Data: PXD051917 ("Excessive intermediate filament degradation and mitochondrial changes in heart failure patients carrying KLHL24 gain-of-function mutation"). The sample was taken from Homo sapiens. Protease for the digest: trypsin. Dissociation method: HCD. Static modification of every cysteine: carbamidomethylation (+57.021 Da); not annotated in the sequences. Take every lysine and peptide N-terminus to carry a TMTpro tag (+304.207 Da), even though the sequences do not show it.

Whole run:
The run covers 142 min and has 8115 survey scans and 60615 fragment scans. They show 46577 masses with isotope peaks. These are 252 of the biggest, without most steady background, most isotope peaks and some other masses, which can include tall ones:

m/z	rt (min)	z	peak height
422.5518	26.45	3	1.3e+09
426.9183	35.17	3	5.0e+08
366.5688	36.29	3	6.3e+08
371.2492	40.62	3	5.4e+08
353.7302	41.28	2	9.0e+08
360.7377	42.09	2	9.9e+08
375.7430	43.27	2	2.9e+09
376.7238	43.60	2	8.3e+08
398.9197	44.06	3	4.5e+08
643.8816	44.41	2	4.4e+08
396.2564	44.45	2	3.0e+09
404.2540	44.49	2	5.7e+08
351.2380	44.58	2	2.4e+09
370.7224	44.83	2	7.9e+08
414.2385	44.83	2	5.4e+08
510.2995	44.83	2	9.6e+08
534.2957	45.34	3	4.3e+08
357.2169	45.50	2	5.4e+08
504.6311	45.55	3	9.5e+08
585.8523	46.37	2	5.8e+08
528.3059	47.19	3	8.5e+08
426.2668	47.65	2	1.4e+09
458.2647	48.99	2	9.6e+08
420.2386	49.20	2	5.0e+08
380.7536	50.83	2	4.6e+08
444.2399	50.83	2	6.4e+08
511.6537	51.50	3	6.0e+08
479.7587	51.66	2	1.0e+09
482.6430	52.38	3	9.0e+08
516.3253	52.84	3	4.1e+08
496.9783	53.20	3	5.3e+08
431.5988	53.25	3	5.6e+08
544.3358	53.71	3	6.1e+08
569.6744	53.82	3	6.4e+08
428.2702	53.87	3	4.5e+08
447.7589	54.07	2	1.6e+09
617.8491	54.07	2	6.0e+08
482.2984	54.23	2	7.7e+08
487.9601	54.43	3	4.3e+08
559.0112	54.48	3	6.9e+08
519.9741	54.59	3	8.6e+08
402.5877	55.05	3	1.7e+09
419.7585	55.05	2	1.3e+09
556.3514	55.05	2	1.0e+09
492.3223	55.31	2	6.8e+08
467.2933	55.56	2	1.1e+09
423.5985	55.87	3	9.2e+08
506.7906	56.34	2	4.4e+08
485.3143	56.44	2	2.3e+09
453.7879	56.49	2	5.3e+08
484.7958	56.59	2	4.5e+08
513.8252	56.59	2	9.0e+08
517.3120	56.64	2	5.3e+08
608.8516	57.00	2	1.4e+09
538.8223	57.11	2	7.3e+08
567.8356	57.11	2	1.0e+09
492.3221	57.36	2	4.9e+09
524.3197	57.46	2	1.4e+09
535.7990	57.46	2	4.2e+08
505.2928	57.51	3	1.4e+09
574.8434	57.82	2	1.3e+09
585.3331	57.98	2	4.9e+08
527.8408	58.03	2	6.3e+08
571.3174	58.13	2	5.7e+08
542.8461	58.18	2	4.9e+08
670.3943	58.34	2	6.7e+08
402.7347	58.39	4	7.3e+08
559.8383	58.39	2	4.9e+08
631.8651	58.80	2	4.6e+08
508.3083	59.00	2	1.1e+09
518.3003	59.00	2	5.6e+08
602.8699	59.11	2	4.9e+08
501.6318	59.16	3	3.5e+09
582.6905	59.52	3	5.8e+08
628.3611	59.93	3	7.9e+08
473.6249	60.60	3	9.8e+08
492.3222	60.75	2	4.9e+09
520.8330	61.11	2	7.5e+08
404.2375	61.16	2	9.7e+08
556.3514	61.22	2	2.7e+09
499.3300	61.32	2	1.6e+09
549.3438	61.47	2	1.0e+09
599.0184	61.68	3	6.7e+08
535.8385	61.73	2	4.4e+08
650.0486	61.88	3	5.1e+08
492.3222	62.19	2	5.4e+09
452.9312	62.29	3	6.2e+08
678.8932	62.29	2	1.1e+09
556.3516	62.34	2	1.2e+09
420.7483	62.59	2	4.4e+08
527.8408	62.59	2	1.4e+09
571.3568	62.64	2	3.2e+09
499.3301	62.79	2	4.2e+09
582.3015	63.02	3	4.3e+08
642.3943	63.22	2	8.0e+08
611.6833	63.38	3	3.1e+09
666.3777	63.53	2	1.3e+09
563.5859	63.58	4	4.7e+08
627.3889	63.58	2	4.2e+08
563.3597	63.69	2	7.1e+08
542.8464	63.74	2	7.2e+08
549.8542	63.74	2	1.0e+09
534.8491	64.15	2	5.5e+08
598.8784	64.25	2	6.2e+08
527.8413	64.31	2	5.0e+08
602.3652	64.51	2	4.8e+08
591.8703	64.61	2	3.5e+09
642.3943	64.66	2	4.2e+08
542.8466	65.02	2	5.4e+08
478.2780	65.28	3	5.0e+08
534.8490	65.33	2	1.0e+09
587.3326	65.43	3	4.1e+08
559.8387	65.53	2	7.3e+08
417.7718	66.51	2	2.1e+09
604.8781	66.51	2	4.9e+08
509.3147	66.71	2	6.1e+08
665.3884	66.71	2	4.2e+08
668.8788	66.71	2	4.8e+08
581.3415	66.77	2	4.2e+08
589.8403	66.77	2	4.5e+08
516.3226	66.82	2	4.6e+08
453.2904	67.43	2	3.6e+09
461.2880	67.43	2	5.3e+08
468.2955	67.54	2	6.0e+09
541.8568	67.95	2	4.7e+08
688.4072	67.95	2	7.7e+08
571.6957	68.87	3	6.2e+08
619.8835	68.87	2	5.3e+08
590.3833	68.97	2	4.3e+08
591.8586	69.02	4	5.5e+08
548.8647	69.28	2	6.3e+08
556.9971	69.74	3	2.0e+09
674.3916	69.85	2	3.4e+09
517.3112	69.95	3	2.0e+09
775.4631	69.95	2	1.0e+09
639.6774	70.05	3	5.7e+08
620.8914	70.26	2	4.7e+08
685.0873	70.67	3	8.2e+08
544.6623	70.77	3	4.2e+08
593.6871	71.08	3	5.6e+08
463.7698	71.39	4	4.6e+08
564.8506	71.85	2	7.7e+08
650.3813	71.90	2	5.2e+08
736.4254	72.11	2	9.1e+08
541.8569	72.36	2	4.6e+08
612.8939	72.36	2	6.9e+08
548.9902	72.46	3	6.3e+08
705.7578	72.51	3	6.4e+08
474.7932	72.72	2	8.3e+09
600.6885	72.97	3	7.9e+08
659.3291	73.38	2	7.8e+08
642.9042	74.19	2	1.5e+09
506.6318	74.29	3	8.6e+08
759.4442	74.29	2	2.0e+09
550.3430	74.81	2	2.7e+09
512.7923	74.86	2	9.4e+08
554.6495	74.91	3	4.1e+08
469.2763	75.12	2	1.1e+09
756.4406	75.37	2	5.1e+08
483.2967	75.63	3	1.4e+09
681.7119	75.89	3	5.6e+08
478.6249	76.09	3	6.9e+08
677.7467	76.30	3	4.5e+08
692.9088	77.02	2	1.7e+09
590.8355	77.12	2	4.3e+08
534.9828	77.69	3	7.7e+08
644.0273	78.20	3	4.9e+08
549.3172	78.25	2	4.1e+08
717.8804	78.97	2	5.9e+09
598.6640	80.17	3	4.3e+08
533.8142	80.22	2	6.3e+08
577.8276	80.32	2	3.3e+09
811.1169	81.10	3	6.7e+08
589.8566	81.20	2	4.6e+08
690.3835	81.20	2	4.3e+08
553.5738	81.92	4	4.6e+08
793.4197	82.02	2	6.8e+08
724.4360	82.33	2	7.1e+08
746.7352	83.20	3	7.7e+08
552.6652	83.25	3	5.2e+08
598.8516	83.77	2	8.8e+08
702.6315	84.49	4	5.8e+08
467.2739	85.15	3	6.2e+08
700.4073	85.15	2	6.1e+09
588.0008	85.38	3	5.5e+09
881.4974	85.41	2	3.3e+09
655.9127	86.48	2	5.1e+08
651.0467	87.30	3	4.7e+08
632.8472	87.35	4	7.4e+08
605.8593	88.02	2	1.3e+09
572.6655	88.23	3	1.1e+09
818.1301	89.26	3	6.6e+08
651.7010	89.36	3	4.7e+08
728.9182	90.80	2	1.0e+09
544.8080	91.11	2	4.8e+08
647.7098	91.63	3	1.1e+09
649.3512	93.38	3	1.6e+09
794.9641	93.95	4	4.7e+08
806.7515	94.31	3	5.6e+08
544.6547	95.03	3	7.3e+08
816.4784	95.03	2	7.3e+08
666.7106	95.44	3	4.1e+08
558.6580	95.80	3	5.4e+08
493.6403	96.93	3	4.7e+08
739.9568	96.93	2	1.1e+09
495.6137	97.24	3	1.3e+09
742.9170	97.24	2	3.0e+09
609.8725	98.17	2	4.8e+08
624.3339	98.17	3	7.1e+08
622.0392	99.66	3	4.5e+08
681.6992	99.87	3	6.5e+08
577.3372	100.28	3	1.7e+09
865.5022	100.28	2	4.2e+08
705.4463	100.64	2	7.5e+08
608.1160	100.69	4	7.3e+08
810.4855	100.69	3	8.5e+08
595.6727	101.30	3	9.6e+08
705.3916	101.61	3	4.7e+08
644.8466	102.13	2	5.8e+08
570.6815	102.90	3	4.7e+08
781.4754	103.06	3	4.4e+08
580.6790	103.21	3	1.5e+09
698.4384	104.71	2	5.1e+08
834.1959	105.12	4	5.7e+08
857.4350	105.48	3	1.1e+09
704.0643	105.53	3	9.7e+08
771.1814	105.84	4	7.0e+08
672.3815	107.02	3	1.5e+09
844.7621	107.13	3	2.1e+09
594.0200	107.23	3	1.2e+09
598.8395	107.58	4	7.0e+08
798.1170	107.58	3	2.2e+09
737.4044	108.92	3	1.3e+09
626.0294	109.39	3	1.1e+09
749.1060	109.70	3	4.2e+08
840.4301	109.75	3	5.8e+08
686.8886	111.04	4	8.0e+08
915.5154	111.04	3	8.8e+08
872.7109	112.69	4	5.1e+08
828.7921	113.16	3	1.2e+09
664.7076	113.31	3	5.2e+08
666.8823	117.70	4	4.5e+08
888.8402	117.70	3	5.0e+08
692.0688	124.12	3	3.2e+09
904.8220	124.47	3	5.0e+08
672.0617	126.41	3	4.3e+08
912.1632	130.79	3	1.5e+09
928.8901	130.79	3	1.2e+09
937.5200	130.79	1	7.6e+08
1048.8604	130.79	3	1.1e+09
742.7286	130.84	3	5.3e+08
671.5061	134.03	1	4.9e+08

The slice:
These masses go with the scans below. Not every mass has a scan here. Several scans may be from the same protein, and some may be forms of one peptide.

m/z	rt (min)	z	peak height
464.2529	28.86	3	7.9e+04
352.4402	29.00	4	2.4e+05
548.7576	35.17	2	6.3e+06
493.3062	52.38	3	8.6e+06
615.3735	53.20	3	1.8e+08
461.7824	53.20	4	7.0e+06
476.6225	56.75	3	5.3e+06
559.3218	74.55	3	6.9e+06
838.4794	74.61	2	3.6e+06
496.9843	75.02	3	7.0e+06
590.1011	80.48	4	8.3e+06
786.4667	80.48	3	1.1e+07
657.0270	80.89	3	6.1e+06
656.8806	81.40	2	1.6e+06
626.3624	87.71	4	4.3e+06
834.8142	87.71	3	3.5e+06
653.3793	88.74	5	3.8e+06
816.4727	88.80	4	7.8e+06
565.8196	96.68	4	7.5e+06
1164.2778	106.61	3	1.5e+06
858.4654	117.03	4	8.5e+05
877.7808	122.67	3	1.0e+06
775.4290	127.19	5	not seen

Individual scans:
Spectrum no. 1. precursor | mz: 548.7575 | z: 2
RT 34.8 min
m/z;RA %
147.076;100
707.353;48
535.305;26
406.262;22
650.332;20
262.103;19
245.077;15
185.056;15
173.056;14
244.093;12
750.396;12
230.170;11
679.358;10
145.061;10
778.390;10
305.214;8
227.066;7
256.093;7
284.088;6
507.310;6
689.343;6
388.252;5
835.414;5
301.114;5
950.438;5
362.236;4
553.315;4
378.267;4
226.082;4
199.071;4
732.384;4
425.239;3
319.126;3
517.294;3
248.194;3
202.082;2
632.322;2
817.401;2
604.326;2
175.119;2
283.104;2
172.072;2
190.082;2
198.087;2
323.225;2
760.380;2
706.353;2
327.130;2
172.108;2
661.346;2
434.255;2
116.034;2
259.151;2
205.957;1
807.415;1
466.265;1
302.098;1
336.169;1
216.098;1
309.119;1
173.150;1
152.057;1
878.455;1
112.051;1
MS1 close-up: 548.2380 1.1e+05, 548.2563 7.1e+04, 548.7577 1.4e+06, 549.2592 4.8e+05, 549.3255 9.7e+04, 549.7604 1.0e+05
Assigned peaks: 145.061 (int(N[Deamidated]G-CO)), 147.076 (y1), 173.056 (int(N[Deamidated]G)), 244.093 (y2-H2O), 245.077 (y2-NH3), 262.103 (y2), 301.114 (y3-H2O), 302.098 (y3-NH3), 305.214 (intact tag), 319.126 (y3), 378.267 (a1), 406.262 (b1), 507.310 (a2), 517.294 (b2-H2O), 535.305 (b2), 632.322 (b3-H2O), 650.332 (b3), 679.358 (a4), 689.343 (b4-H2O), 707.353 (b4), 750.396 (a5), 760.380 (b5-H2O), 778.390 (b5), 807.415 (a6), 817.401 (b6-H2O), 835.414 (b6), 950.438 (b7)
Best hit: TEN[Deamidated]GAGDQ (near certain, 99%)
From: Lupus La protein (SSB, P05455)

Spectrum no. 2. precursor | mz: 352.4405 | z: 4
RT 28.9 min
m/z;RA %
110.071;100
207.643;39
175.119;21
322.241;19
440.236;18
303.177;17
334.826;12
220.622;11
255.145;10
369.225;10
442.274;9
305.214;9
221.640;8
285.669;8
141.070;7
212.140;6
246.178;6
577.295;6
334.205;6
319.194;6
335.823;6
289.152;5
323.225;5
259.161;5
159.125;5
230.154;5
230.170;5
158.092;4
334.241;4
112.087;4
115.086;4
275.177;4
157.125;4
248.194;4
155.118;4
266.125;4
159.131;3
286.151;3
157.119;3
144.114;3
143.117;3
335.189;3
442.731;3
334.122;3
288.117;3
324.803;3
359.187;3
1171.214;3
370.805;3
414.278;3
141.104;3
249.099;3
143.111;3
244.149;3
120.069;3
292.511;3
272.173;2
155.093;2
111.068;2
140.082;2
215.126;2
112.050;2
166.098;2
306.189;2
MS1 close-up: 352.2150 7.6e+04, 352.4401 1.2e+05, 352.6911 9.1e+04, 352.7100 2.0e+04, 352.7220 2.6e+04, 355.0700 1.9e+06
Assigned peaks: 110.071 (immonium H), 112.087 (immonium R-NH3), 158.092 (y1-NH3), 175.119 (y1), 220.622 (y3++), 221.640 (b1++), 266.125 (int(HQ)), 285.669 (b2++), 286.151 (y2-NH3), 289.152 (y4++), 303.177 (y2), 305.214 (intact tag), 359.187 (b3++), 414.278 (a1), 440.236 (y3), 442.274 (b1), 577.295 (y4)
Best hit: HQM[Oxidation]LHHQR (near certain, 99%)
From: YLP motif-containing protein 1 (YLPM1, P49750)

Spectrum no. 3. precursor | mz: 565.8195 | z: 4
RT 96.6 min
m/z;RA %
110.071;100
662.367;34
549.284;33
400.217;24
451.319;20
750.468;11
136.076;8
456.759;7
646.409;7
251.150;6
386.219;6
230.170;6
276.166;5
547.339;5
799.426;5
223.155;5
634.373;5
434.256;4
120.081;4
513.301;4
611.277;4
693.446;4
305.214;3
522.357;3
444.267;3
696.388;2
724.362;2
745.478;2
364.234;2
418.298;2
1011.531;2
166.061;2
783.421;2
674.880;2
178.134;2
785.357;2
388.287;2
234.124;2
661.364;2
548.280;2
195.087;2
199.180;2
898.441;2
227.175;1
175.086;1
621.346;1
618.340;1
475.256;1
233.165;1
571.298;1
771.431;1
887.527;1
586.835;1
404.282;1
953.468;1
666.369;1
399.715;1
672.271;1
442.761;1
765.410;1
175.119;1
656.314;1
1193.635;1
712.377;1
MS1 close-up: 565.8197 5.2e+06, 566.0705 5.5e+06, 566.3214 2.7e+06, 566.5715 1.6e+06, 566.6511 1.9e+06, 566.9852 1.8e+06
Assigned peaks: 110.071 (immonium H), 120.081 (immonium F), 195.087 (int(HG)), 199.180 (int(IL-CO)), 223.155 (int(LH-CO)), 227.175 (int(IL)), 251.150 (int(LH)), 305.214 (intact tag), 364.234 (int(LHI)), 400.217 (b4++), 434.256 (b1), 444.267 (y5++), 451.319 (y1), 456.759 (b5++), 513.301 (b6++), 549.284 (b2), 586.835 (b7++), 618.340 (y8++), 621.346 (b8-H2O++), 634.373 (a3), 662.367 (b3), 666.369 (y9-NH3++), 674.880 (y9++), 693.446 (y3), 750.468 (y4), 771.431 (a4), 799.426 (b4), 887.527 (y5)
Best hit: EDLHILFSNHGEIK (near certain, 99%)
From: Lupus La protein (SSB, P05455)
Likely co-fragmented peptide: ELVVTQLGYDTR (3+, m/z 566.65): 175.119 (y1), 276.166 (y2), 547.339 (b2), 611.277 (y5), 646.409 (b3), 724.362 (y6), 745.478 (b4), 953.468 (y8)

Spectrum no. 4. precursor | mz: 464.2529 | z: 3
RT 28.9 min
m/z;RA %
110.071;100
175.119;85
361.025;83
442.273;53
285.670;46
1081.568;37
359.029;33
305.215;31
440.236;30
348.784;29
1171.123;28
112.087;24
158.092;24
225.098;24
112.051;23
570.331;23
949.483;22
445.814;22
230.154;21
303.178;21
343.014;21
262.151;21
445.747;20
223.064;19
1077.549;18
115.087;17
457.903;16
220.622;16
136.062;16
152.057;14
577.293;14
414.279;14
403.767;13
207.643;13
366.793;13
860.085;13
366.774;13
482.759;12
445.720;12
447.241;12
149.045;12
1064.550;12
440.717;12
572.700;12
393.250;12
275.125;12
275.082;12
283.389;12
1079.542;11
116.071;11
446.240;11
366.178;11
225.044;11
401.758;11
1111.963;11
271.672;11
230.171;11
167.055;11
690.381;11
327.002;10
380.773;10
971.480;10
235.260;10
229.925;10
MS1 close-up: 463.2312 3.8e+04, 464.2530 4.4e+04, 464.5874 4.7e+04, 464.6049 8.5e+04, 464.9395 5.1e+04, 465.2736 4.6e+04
Compared with scan 2, the neutral mass is about 16.00 Da lighter. The peaks in common include that scan's b1, b2++, y1, y2, y3, y3++ and y4.
Assigned peaks: 110.071 (immonium H), 112.087 (immonium R-NH3), 158.092 (y1-NH3), 175.119 (y1), 220.622 (y3++), 285.670 (b2++), 303.178 (y2), 305.215 (intact tag), 414.279 (a1), 440.236 (y3), 442.273 (b1), 570.331 (b2), 577.293 (y4), 690.381 (y5), 949.483 (y7)
Best hit: HQMLHHQR (near certain, 99%)
From: YLP motif-containing protein 1 (YLPM1, P49750)

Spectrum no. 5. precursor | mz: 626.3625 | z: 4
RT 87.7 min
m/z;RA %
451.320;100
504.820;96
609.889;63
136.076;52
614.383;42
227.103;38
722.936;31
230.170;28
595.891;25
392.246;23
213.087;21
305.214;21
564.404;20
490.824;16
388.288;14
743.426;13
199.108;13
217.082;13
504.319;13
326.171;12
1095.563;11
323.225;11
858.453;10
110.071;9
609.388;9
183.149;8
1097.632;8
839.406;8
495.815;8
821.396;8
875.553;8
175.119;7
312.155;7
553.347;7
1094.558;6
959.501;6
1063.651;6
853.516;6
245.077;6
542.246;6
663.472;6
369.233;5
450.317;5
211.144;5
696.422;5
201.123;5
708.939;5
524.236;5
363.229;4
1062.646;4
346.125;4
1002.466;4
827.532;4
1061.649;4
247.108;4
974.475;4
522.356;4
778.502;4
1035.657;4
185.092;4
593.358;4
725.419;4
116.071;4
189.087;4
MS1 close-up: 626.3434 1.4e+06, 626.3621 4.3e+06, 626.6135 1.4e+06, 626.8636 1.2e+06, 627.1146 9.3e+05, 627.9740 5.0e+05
Assigned peaks: 136.076 (immonium Y), 183.149 (int(PL-CO)), 185.092 (int(PS)), 189.087 (int(TD-CO)), 199.108 (int(PE-CO)), 201.123 (int(VT)), 211.144 (int(PL)), 217.082 (int(TD)), 227.103 (int(PE)), 245.077 (int(DE)), 305.214 (intact tag), 326.171 (int(PEV)), 346.125 (int(TDE)), 392.246 (b1), 451.320 (y1), 495.815 (b4-H2O++), 504.820 (b4++), 542.246 (int(PEVTD)), 553.347 (b5++), 609.889 (b6++), 614.383 (y2), 722.936 (b8++), 725.419 (y3-H2O), 743.426 (y3), 827.532 (int(PSKPL)), 858.453 (y4), 959.501 (y5)
Best hit: SPSKPLPEVTDEYK (near certain, 99%)
From: Lupus La protein (SSB, P05455)

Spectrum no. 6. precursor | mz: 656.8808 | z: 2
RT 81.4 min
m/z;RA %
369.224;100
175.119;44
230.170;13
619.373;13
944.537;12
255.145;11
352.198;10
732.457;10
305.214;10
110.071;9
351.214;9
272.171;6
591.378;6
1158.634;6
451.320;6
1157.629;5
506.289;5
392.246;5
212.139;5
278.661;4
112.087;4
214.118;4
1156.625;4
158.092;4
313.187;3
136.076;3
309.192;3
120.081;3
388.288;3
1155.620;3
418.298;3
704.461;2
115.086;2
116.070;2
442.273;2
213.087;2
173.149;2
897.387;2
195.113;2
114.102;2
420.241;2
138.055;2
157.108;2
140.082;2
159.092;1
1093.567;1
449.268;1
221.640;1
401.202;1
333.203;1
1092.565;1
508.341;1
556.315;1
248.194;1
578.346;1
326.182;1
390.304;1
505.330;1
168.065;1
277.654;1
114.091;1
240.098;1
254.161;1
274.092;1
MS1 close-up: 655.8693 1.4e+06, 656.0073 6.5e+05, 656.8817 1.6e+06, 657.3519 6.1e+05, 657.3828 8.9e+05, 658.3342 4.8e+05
Assigned peaks: 112.087 (immonium R-NH3), 157.108 (y1-H2O), 158.092 (y1-NH3), 175.119 (y1), 195.113 (int(PP)), 213.087 (int(PD)), 254.161 (y2-H2O), 255.145 (y2-NH3), 272.171 (y2), 305.214 (intact tag), 351.214 (y3-H2O), 352.198 (y3-NH3), 369.224 (y3), 392.246 (b1), 449.268 (b2), 506.289 (b3), 591.378 (a4), 619.373 (b4), 704.461 (a5), 732.457 (b5), 944.537 (b7)
Best hit: SGGLLPDPPR (near certain, 99%)
From: YLP motif-containing protein 1 (YLPM1, P49750)

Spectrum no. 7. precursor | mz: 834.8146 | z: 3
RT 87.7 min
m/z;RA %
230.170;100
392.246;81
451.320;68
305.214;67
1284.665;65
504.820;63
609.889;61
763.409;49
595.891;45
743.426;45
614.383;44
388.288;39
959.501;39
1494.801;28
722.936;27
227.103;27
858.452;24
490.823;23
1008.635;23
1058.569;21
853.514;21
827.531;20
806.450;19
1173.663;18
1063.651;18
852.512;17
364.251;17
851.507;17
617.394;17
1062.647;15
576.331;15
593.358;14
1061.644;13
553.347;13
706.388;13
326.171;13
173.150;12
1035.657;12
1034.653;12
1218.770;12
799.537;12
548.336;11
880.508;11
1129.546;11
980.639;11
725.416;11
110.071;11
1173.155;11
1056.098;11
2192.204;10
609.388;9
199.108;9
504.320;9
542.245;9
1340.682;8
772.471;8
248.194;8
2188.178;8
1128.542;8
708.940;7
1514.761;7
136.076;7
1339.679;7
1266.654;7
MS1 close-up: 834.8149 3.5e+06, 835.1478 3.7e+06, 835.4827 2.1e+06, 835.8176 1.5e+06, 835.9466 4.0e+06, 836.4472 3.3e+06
The same neutral mass as scan 5, at another charge and at about the same time. Shared peaks include scan 5's b5++, b6++, b8++, y1, y2, y3, y4 and y5.
Assigned peaks: 136.076 (immonium Y), 199.108 (int(PE-CO)), 227.103 (int(PE)), 305.214 (intact tag), 326.171 (int(PEV)), 364.251 (a1), 392.246 (b1), 451.320 (y1), 504.820 (b4++), 542.245 (int(PEVTD)), 548.336 (a3), 553.347 (b5++), 576.331 (b3), 609.889 (b6++), 614.383 (y2), 617.394 (int(PSK)), 722.936 (b8++), 725.416 (y3-H2O), 743.426 (y3), 772.471 (b9++), 827.531 (int(PSKPL)), 858.452 (y4), 880.508 (b11++), 959.501 (y5), 980.639 (a4), 1008.635 (b4), 1056.098 (y13++), 1058.569 (y6), 1218.770 (b6), 1266.654 (y8-H2O), 1284.665 (y8), 1494.801 (y10)
Best hit: SPSKPLPEVTDEYK (near certain, 99%)
From: Lupus La protein (SSB, P05455)

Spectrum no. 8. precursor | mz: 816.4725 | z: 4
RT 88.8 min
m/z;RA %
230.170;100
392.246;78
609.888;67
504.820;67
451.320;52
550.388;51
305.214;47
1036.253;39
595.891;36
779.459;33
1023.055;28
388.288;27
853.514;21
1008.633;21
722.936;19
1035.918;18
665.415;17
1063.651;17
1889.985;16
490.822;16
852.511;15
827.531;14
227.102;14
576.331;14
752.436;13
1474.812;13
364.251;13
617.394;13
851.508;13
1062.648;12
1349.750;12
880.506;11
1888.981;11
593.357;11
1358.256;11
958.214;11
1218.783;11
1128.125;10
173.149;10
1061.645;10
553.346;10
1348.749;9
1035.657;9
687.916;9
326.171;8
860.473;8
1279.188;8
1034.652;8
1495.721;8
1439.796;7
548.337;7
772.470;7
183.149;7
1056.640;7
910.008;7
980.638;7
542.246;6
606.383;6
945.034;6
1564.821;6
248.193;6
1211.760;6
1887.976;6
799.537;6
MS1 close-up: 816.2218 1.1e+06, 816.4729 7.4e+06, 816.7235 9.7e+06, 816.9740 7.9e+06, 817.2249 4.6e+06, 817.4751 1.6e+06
Relative to scan 7, this peptide measures about 760.44 Da heavier. The peaks in common include that scan's b4, b4++, b5++, b6++, b8++, b9++, b11++ and y1.
Assigned peaks: 227.102 (int(PE)), 305.214 (intact tag), 326.171 (int(PEV)), 364.251 (a1), 392.246 (b1), 451.320 (y1), 504.820 (b4++), 542.246 (int(PEVTD)), 548.337 (a3), 550.388 (y2), 553.346 (b5++), 576.331 (b3), 606.383 (y5++), 609.888 (b6++), 617.394 (int(PSK)), 665.415 (y3), 687.916 (y6++), 722.936 (b8++), 752.436 (y7++), 772.470 (b9++), 779.459 (y4), 827.531 (int(PSKPL)), 860.473 (y9++), 880.506 (b11++), 910.008 (y10++), 945.034 (b12++), 980.638 (a4), 1008.633 (b4), 1023.055 (y12++), 1128.125 (y14++), 1211.760 (y5)
Best hit: SPSKPLPEVTDEYKNDVK (near certain, 99%)
From: Lupus La protein (SSB, P05455)

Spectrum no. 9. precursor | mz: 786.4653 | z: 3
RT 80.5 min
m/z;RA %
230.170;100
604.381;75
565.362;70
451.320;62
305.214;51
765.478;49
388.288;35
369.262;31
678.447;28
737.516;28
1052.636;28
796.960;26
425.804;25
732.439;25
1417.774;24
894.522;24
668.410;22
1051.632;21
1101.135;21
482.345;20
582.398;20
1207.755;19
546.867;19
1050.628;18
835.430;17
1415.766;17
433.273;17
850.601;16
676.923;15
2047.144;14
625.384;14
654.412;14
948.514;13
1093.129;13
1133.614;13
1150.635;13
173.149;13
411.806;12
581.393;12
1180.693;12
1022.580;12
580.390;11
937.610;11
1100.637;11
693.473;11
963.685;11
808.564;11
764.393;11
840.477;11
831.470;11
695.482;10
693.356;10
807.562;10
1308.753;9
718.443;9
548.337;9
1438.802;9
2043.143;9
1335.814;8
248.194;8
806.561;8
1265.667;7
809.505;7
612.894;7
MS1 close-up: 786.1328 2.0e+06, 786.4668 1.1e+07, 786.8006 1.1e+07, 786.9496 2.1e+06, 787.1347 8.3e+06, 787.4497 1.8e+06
Assigned peaks: 305.214 (intact tag), 369.262 (b1++), 425.804 (b2++), 451.320 (y1), 482.345 (b3++), 546.867 (b4++), 548.337 (y2-NH3), 565.362 (y2), 604.381 (b5++), 668.410 (b6++), 678.447 (y3), 732.439 (b7++), 737.516 (b1), 765.478 (y4), 796.960 (b8++), 831.470 (b9-H2O++), 840.477 (b9++), 850.601 (b2), 894.522 (y5), 963.685 (b3), 1022.580 (y6), 1133.614 (y7-NH3), 1150.635 (y7), 1207.755 (b5), 1265.667 (y8), 1335.814 (b6)
Best hit: KIIEDQQESLNK (near certain, 99%)
From: Lupus La protein (SSB, P05455)
Likely co-fragmented peptide: QMEAALSSK (2+, m/z 786.95): 625.384 (y3), 693.356 (b3), 764.393 (b4), 809.505 (y5), 835.430 (b5), 948.514 (b6)

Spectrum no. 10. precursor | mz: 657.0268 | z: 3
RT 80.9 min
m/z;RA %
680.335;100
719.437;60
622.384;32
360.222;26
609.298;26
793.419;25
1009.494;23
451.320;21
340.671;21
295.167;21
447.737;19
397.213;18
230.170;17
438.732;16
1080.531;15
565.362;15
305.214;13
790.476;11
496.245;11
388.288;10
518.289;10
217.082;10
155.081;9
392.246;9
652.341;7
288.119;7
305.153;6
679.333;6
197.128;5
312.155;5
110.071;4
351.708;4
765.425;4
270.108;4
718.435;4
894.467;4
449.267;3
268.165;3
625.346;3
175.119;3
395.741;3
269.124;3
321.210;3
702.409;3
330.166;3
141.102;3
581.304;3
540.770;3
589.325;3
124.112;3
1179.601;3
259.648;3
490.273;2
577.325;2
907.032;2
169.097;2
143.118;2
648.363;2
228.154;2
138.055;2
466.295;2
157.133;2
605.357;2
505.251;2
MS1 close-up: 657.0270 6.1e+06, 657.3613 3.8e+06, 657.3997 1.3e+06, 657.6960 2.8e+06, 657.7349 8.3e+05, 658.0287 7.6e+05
Assigned peaks: 141.102 (int(AP-CO)), 155.081 (int(PG)), 169.097 (int(AP)), 217.082 (int(TD)), 268.165 (int(VAP)), 269.124 (int(PGN)), 270.108 (int(TDA-H2O)), 288.119 (int(TDA)), 305.214 (intact tag), 312.155 (int(LTD-H2O)), 330.166 (int(LTD)), 351.708 (y4-NH3++), 360.222 (y4++), 392.246 (b1), 395.741 (y5++), 449.267 (b2), 451.320 (y1), 565.362 (y2), 581.304 (a3), 605.357 (y3-NH3), 609.298 (b3), 622.384 (y3), 652.341 (a4), 680.335 (b4), 702.409 (y4-NH3), 719.437 (y4), 765.425 (a5), 790.476 (y5), 793.419 (b5), 894.467 (b6), 1009.494 (b7), 1080.531 (b8), 1179.601 (b9)
Best hit: SGCALTDAVAPGNK (near certain, 99%)
From: Ribosome quality control complex subunit TCF25 (TCF25, Q9BQ70)

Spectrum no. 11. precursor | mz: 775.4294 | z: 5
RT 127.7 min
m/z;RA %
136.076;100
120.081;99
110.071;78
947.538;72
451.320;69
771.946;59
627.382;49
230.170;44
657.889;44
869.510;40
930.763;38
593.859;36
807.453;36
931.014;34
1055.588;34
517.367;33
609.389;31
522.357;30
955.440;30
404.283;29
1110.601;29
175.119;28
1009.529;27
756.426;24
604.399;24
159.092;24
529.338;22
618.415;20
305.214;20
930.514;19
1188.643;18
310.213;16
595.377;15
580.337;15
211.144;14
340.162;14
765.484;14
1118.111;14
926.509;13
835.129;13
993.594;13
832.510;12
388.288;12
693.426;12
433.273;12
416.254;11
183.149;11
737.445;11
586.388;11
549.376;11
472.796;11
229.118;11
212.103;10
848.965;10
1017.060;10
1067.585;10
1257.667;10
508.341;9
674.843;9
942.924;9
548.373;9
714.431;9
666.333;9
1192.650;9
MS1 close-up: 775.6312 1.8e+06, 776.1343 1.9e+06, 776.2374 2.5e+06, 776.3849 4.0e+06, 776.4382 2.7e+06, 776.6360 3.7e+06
Assigned peaks: 120.081 (immonium F), 136.076 (immonium Y), 305.214 (intact tag), 404.283 (b1), 451.320 (y1), 508.341 (y2), 517.367 (b2), 586.388 (b3-H2O), 595.377 (y3), 604.399 (b3), 807.453 (y5), 832.510 (b5), 835.129 (y14+++), 947.538 (b6), 1110.601 (b7), 1192.650 (y13-H2O++), 1257.667 (b8)
Best hit: VLSLDDYFITEVEKEEKDPDSGK (near certain, 99%)
From: YLP motif-containing protein 1 (YLPM1, P49750)
Likely co-fragmented peptide: VLTFLDSHCECNEHWLEPLLER (4+, m/z 776.13): 175.119 (y1), 618.415 (b3), 627.382 (y5), 756.426 (y6), 765.484 (b4), 869.510 (y7), 993.594 (b6), 1055.588 (y8)

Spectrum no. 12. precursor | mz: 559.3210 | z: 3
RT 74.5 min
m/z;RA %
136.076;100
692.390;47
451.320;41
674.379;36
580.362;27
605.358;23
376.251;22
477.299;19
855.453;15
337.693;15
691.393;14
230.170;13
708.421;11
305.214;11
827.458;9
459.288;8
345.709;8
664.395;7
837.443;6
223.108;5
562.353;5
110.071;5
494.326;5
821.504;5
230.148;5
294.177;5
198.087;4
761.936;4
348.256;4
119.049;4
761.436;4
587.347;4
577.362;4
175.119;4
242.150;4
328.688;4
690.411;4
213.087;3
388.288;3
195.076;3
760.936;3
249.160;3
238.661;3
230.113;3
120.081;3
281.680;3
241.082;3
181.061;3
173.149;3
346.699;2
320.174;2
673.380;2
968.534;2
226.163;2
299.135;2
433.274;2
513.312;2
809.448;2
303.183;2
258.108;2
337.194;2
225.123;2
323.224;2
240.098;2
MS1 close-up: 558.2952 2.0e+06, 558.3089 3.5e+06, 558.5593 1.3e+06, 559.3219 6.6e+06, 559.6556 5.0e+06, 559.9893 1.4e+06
Assigned peaks: 136.076 (immonium Y), 226.163 (y1++), 230.113 (int(TQ)), 240.098 (int(QE-H2O)), 242.150 (int(LQ)), 258.108 (int(QE)), 281.680 (y2-H2O++), 305.214 (intact tag), 345.709 (y3-H2O++), 348.256 (a1), 376.251 (b1), 451.320 (y1), 459.288 (b2-H2O), 477.299 (b2), 562.353 (y2-H2O), 577.362 (a3), 580.362 (y2), 587.347 (b3-H2O), 605.358 (b3), 664.395 (a4), 674.379 (b4-H2O), 690.411 (y3-H2O), 691.393 (y3-NH3), 692.390 (b4), 708.421 (y3), 821.504 (y4), 827.458 (a5), 837.443 (b5-H2O), 855.453 (b5), 968.534 (b6)
Best hit: ATQSYLQEK (near certain, 99%)
From: YLP motif-containing protein 1 (YLPM1, P49750)

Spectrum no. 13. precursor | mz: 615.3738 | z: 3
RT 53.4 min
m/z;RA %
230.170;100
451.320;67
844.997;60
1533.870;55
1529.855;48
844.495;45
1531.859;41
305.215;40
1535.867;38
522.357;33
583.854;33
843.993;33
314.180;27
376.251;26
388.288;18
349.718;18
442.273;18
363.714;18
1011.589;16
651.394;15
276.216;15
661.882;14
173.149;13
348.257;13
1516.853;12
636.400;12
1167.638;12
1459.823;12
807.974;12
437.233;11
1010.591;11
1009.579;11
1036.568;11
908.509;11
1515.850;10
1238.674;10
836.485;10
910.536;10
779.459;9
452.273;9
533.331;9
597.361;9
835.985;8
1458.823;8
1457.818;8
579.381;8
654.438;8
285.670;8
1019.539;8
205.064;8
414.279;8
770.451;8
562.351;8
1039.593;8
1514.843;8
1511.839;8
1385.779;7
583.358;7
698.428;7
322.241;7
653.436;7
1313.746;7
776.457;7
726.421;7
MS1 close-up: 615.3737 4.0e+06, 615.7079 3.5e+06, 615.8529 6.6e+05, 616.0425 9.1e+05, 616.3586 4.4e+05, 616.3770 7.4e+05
Assigned peaks: 305.215 (intact tag), 348.257 (a1), 376.251 (b1), 451.320 (y1), 522.357 (y2), 533.331 (b4++), 597.361 (b5++), 651.394 (y3), 661.882 (b6++), 726.421 (y7-NH3++), 779.459 (y4), 908.509 (y5), 1019.539 (y6-NH3), 1036.568 (y6)
Best hit: AKQEQEAK (near certain, 99%)
From: Lupus La protein (SSB, P05455)

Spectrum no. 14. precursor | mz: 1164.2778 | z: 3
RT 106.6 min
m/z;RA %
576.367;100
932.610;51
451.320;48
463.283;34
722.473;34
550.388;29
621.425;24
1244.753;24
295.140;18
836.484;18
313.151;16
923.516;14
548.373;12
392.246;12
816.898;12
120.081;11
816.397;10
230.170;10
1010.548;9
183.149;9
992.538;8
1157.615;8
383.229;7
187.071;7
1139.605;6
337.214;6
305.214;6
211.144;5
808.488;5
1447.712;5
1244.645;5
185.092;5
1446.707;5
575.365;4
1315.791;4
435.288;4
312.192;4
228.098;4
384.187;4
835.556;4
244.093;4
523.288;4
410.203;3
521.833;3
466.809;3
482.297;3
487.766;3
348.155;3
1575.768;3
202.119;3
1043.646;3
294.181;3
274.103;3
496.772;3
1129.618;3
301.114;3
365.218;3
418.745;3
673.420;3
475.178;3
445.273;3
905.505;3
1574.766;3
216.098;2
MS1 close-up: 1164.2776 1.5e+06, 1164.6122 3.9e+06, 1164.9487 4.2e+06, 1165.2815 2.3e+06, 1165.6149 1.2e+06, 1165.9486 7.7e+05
Assigned peaks: 120.081 (immonium F), 183.149 (int(LP-CO)), 185.092 (int(PS)), 187.071 (int(GE)), 211.144 (int(LP)), 216.098 (int(SQ)), 244.093 (int(DQ)), 274.103 (int(GES)), 294.181 (int(PIT-H2O)), 295.140 (int(PSQ-H2O)), 301.114 (int(DQG)), 305.214 (intact tag), 312.192 (int(PIT)), 313.151 (int(PSQ)), 348.155 (int(PYS)), 383.229 (int(PITA)), 384.187 (int(APSQ)), 392.246 (b1), 410.203 (int(PSQP)), 435.288 (a2), 445.273 (b2-H2O), 451.320 (y1), 463.283 (b2), 466.809 (y6++), 482.297 (int(PITAV)), 521.833 (y7-H2O++), 523.288 (int(PSQPI)), 548.373 (a3), 550.388 (y2), 576.367 (b3), 621.425 (y3), 673.420 (b4), 722.473 (y4), 808.488 (a5), 835.556 (y5), 836.484 (b5), 905.505 (b6-H2O), 923.516 (b6), 932.610 (y6), 992.538 (b7-H2O), 1010.548 (b7), 1043.646 (y7-NH3), 1129.618 (a8), 1139.605 (b8-H2O), 1157.615 (b8), 1244.645 (b9), 1244.753 (y9), 1315.791 (y10), 1446.707 (b11), 1447.712 (b11 isotope), 1574.766 (b12), 1575.768 (b12 isotope)
Best hit: SALPYSSFSSDQGLGESSAAPSQPITAVK (near certain, 99%)
From: YLP motif-containing protein 1 (YLPM1, P49750)

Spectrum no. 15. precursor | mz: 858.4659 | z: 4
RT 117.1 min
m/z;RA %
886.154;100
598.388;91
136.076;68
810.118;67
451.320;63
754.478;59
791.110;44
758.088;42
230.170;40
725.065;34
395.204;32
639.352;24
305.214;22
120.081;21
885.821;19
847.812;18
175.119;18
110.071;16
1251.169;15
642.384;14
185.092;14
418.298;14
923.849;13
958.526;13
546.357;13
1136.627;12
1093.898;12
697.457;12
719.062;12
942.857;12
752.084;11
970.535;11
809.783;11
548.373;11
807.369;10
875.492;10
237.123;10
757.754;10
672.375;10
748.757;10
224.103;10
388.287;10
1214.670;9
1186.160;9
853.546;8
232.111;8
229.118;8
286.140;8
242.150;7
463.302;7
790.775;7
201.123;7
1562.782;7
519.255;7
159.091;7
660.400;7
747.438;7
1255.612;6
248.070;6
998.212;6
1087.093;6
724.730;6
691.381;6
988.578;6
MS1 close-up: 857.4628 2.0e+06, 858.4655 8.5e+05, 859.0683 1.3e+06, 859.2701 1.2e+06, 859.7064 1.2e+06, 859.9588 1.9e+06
Assigned peaks: 110.071 (immonium H), 305.214 (intact tag), 418.298 (b1), 451.320 (y1), 546.357 (b2), 642.384 (b3-H2O), 660.400 (b3), 747.438 (b4), 875.492 (b5), 988.578 (b6)
Best hit: IQNSQLQLQLNQDLSILHQDDGSSK (very likely, 90%)
From: Homeobox protein PKNOX1 (PKNOX1, P55347)

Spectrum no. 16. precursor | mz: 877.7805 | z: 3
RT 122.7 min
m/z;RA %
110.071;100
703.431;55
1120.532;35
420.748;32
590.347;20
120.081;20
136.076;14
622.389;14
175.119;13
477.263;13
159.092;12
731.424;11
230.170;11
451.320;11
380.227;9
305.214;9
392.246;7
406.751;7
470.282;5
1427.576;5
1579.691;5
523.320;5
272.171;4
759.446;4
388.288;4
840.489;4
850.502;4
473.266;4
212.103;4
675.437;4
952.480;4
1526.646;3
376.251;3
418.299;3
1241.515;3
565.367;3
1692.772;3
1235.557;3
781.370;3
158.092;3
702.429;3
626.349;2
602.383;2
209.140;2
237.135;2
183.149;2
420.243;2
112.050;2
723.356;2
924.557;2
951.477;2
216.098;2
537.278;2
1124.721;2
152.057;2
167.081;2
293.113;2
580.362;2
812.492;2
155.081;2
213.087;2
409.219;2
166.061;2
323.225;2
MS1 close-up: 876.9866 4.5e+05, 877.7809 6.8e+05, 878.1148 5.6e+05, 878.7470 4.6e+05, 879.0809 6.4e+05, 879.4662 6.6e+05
Assigned peaks: 110.071 (immonium H), 136.076 (immonium Y), 158.092 (y1-NH3), 159.092 (immonium W), 175.119 (y1), 209.140 (int(HV-CO)), 212.103 (int(PN)), 213.087 (int(DP)), 216.098 (int(SQ)), 237.135 (int(HV)), 305.214 (intact tag), 409.219 (y3), 420.748 (b5++), 470.282 (b6++), 477.263 (b2), 537.278 (y4), 590.347 (b3), 675.437 (a4), 703.431 (b4), 723.356 (y5), 812.492 (a5), 840.489 (b5), 1120.532 (y8), 1235.557 (y9), 1579.691 (y12), 1692.772 (y13)
Best hit: GDILHVISQEDPNWWQAYR (near certain, 99%)
From: Protein PALS1 (PALS1, Q8N3R9)
Likely co-fragmented peptide: AFVHWYVGEGMEEGEFSEAR (3+, m/z 878.75): 523.320 (b2), 622.389 (b3), 759.446 (b4), 1241.515 (y11), 1427.576 (y13), 1526.646 (y14)

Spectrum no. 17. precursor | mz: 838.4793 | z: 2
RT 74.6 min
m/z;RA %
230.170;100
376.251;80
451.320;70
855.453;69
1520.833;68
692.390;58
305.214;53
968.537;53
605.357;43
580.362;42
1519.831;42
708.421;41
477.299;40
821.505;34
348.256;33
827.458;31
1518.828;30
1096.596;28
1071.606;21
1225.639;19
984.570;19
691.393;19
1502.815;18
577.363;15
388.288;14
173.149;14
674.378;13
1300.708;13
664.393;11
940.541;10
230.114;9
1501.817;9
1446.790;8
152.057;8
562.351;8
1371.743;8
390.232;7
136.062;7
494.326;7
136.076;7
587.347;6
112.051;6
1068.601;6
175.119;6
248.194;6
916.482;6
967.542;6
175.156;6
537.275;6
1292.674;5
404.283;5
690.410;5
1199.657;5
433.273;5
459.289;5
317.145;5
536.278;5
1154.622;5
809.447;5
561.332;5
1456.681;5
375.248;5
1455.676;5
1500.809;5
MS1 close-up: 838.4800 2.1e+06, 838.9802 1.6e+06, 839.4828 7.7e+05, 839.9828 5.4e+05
The same neutral mass as scan 12, at another charge and at about the same time. Shared peaks include that scan's b3, b4, b5, b6, y1, y2, y3 and y4.
Assigned peaks: 136.076 (immonium Y), 230.114 (int(TQ)), 305.214 (intact tag), 317.145 (int(TQS)), 348.256 (a1), 376.251 (b1), 451.320 (y1), 459.289 (b2-H2O), 477.299 (b2), 562.351 (y2-H2O), 577.363 (a3), 580.362 (y2), 587.347 (b3-H2O), 605.357 (b3), 664.393 (a4), 674.378 (b4-H2O), 690.410 (y3-H2O), 691.393 (y3-NH3), 692.390 (b4), 708.421 (y3), 821.505 (y4), 827.458 (a5), 855.453 (b5), 940.541 (a6), 967.542 (y5-NH3), 968.537 (b6), 984.570 (y5), 1068.601 (a7), 1071.606 (y6), 1096.596 (b7), 1199.657 (y7), 1225.639 (b8), 1300.708 (y8)
Best hit: ATQSYLQEK (near certain, 99%)
From: YLP motif-containing protein 1 (YLPM1, P49750)

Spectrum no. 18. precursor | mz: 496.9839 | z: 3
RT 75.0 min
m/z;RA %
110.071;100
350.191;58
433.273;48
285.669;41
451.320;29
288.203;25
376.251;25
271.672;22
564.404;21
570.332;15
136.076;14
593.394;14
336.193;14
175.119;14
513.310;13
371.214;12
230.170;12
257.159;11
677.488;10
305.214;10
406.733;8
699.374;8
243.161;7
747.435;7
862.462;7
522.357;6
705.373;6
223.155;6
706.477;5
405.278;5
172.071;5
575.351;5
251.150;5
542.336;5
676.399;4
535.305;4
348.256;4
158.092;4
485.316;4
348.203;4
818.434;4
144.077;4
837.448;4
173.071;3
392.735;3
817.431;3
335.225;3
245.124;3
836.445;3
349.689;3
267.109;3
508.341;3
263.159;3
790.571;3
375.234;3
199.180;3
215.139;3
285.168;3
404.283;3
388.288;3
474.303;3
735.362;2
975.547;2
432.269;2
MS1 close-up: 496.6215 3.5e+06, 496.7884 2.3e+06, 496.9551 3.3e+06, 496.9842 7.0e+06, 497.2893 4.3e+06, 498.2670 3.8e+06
Assigned peaks: 110.071 (immonium H), 267.109 (int(HE)), 285.669 (b2++), 305.214 (intact tag), 350.191 (b3++), 405.278 (a1), 406.733 (b4++), 433.273 (b1), 451.320 (y1), 542.336 (a2), 564.404 (y2), 570.332 (b2), 677.488 (y3), 699.374 (b3), 790.571 (y4)
Best hit: QHEIILK (near certain, 99%)
From: YLP motif-containing protein 1 (YLPM1, P49750)

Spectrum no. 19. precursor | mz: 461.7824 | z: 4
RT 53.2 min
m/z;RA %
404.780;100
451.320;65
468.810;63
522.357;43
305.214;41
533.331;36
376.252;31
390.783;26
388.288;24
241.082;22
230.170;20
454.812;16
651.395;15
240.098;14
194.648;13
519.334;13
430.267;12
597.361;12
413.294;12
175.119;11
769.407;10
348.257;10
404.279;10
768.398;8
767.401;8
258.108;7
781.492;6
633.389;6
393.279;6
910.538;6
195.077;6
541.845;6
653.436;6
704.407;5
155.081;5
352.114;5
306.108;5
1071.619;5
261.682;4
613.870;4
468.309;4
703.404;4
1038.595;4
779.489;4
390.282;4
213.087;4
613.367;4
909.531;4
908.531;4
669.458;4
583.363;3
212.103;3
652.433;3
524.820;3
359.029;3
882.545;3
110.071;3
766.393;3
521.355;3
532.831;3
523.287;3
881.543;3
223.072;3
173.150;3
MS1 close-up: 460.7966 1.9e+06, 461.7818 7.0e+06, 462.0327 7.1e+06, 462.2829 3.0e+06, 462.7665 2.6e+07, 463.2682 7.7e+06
The same neutral mass as scan 13, at another charge and at about the same time. Shared peaks include scan 13's b1, b4++, b5++, y1, y2 and y3.
Assigned peaks: 240.098 (int(QE-H2O)), 258.108 (int(QE)), 261.682 (y2++), 305.214 (intact tag), 348.257 (a1), 376.252 (b1), 404.780 (b2++), 451.320 (y1), 468.810 (b3++), 522.357 (y2), 524.820 (b4-NH3++), 533.331 (b4++), 597.361 (b5++), 633.389 (y3-H2O), 651.395 (y3)
Best hit: AKQEQEAK (near certain, 99%)
From: Lupus La protein (SSB, P05455)

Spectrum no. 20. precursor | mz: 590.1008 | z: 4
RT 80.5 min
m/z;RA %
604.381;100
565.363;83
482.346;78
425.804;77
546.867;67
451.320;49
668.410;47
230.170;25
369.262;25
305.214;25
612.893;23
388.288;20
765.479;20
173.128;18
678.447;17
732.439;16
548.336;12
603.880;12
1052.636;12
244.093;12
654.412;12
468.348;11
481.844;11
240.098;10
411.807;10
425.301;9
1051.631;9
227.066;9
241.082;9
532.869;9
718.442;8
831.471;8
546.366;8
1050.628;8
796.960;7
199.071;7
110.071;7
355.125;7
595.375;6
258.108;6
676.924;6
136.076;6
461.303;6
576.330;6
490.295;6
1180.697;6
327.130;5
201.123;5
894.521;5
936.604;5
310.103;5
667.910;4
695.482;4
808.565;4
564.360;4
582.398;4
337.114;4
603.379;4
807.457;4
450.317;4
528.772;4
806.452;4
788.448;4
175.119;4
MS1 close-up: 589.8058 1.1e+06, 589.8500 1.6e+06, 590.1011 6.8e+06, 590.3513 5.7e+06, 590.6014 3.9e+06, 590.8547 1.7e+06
The same neutral mass as scan 9, at another charge and at about the same time. The peaks in common include that scan's b6++, b7++, b8++, y1, y2, y3, y4 and y5.
Assigned peaks: 173.128 (int(SL-CO)), 201.123 (int(SL)), 240.098 (int(QE-H2O)), 244.093 (int(DQ)), 258.108 (int(QE)), 305.214 (intact tag), 369.262 (b1++), 425.804 (b2++), 451.320 (y1), 482.346 (b3++), 546.867 (b4++), 548.336 (y2-NH3), 565.363 (y2), 595.375 (b5-H2O++), 604.381 (b5++), 668.410 (b6++), 678.447 (y3), 732.439 (b7++), 765.479 (y4), 788.448 (b8-NH3++), 796.960 (b8++), 831.471 (b9-H2O++), 894.521 (y5)
Best hit: KIIEDQQESLNK (near certain, 99%)
From: Lupus La protein (SSB, P05455)

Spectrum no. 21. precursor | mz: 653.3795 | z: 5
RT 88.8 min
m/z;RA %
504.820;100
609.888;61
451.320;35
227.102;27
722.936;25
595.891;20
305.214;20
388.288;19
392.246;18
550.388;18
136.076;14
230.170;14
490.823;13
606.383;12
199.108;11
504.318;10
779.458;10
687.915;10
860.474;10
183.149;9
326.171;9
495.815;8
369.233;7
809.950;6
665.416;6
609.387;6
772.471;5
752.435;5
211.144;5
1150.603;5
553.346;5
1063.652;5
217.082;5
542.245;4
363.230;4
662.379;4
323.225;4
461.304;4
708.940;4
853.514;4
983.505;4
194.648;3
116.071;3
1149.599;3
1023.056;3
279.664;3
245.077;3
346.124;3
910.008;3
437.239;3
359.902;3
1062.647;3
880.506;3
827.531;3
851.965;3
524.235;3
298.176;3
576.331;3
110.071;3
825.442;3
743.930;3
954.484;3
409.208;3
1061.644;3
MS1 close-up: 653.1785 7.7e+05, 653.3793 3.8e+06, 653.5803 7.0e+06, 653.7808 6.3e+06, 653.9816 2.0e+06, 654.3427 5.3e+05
Same neutral mass as scan 8, in a different charge state and at about the same time. The peaks in common include that scan's y3, y4, y5++, y6++, y7++, y9++, y10++ and y12++.
Assigned peaks: 136.076 (immonium Y), 183.149 (int(PL-CO)), 199.108 (int(PE-CO)), 211.144 (int(PL)), 217.082 (int(TD)), 227.102 (int(PE)), 245.077 (int(DE)), 305.214 (intact tag), 326.171 (int(PEV)), 346.124 (int(TDE)), 392.246 (b1), 437.239 (int(PLPE)), 451.320 (y1), 461.304 (a2), 495.815 (b4-H2O++), 504.820 (b4++), 542.245 (int(PEVTD)), 550.388 (y2), 553.346 (b5++), 576.331 (b3), 606.383 (y5++), 609.888 (b6++), 662.379 (int(KND)), 665.416 (y3), 687.915 (y6++), 722.936 (b8++), 743.930 (y7-NH3++), 752.435 (y7++), 772.471 (b9++), 779.458 (y4), 809.950 (y8++), 825.442 (int(YKND)), 827.531 (int(PSKPL)), 851.965 (y9-NH3++), 860.474 (y9++), 880.506 (b11++), 910.008 (y10++), 1023.056 (y12++)
Best hit: SPSKPLPEVTDEYKNDVK (near certain, 99%)
From: Lupus La protein (SSB, P05455)

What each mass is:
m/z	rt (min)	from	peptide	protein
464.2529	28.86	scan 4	HQMLHHQR	YLPM1
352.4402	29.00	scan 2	HQM[Oxidation]LHHQR	YLPM1
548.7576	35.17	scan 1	TEN[Deamidated]GAGDQ	SSB
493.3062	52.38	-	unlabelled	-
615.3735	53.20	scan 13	AKQEQEAK	SSB
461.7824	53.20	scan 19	AKQEQEAK	SSB
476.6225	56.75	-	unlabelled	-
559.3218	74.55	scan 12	ATQSYLQEK	YLPM1
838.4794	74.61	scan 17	ATQSYLQEK	YLPM1
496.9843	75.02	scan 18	QHEIILK	YLPM1
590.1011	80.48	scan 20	KIIEDQQESLNK	SSB
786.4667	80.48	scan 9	KIIEDQQESLNK	SSB
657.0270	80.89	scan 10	SGCALTDAVAPGNK	TCF25
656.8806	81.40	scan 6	SGGLLPDPPR	YLPM1
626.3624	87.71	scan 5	SPSKPLPEVTDEYK	SSB
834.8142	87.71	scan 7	SPSKPLPEVTDEYK	SSB
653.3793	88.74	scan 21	SPSKPLPEVTDEYKNDVK	SSB
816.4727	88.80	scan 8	SPSKPLPEVTDEYKNDVK	SSB
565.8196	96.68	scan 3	EDLHILFSNHGEIK	SSB
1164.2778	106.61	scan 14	SALPYSSFSSDQGLGESSAAPSQPITAVK	YLPM1
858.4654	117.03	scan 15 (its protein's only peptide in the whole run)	IQNSQLQLQLNQDLSILHQDDGSSK	PKNOX1 (rests on one peptide)
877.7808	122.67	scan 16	GDILHVISQEDPNWWQAYR	PALS1
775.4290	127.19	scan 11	VLSLDDYFITEVEKEEKDPDSGK	YLPM1

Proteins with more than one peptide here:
- Scans 1, 3, 5, 7, 8, 9, 13, 19, 20 and 21: 6 peptides of Lupus La protein (SSB, P05455). These scans cover residues 92-109, 207-214, 247-260, 317-328 and 401-408 of its 408 residues.
- Scans 2, 4, 6, 11, 12, 14, 17 and 18: 6 peptides of YLP motif-containing protein 1 (YLPM1, P49750). These scans cover residues 125-132, 491-499, 707-735, 741-750, 1452-1458 and 1868-1890 of its 2146 residues.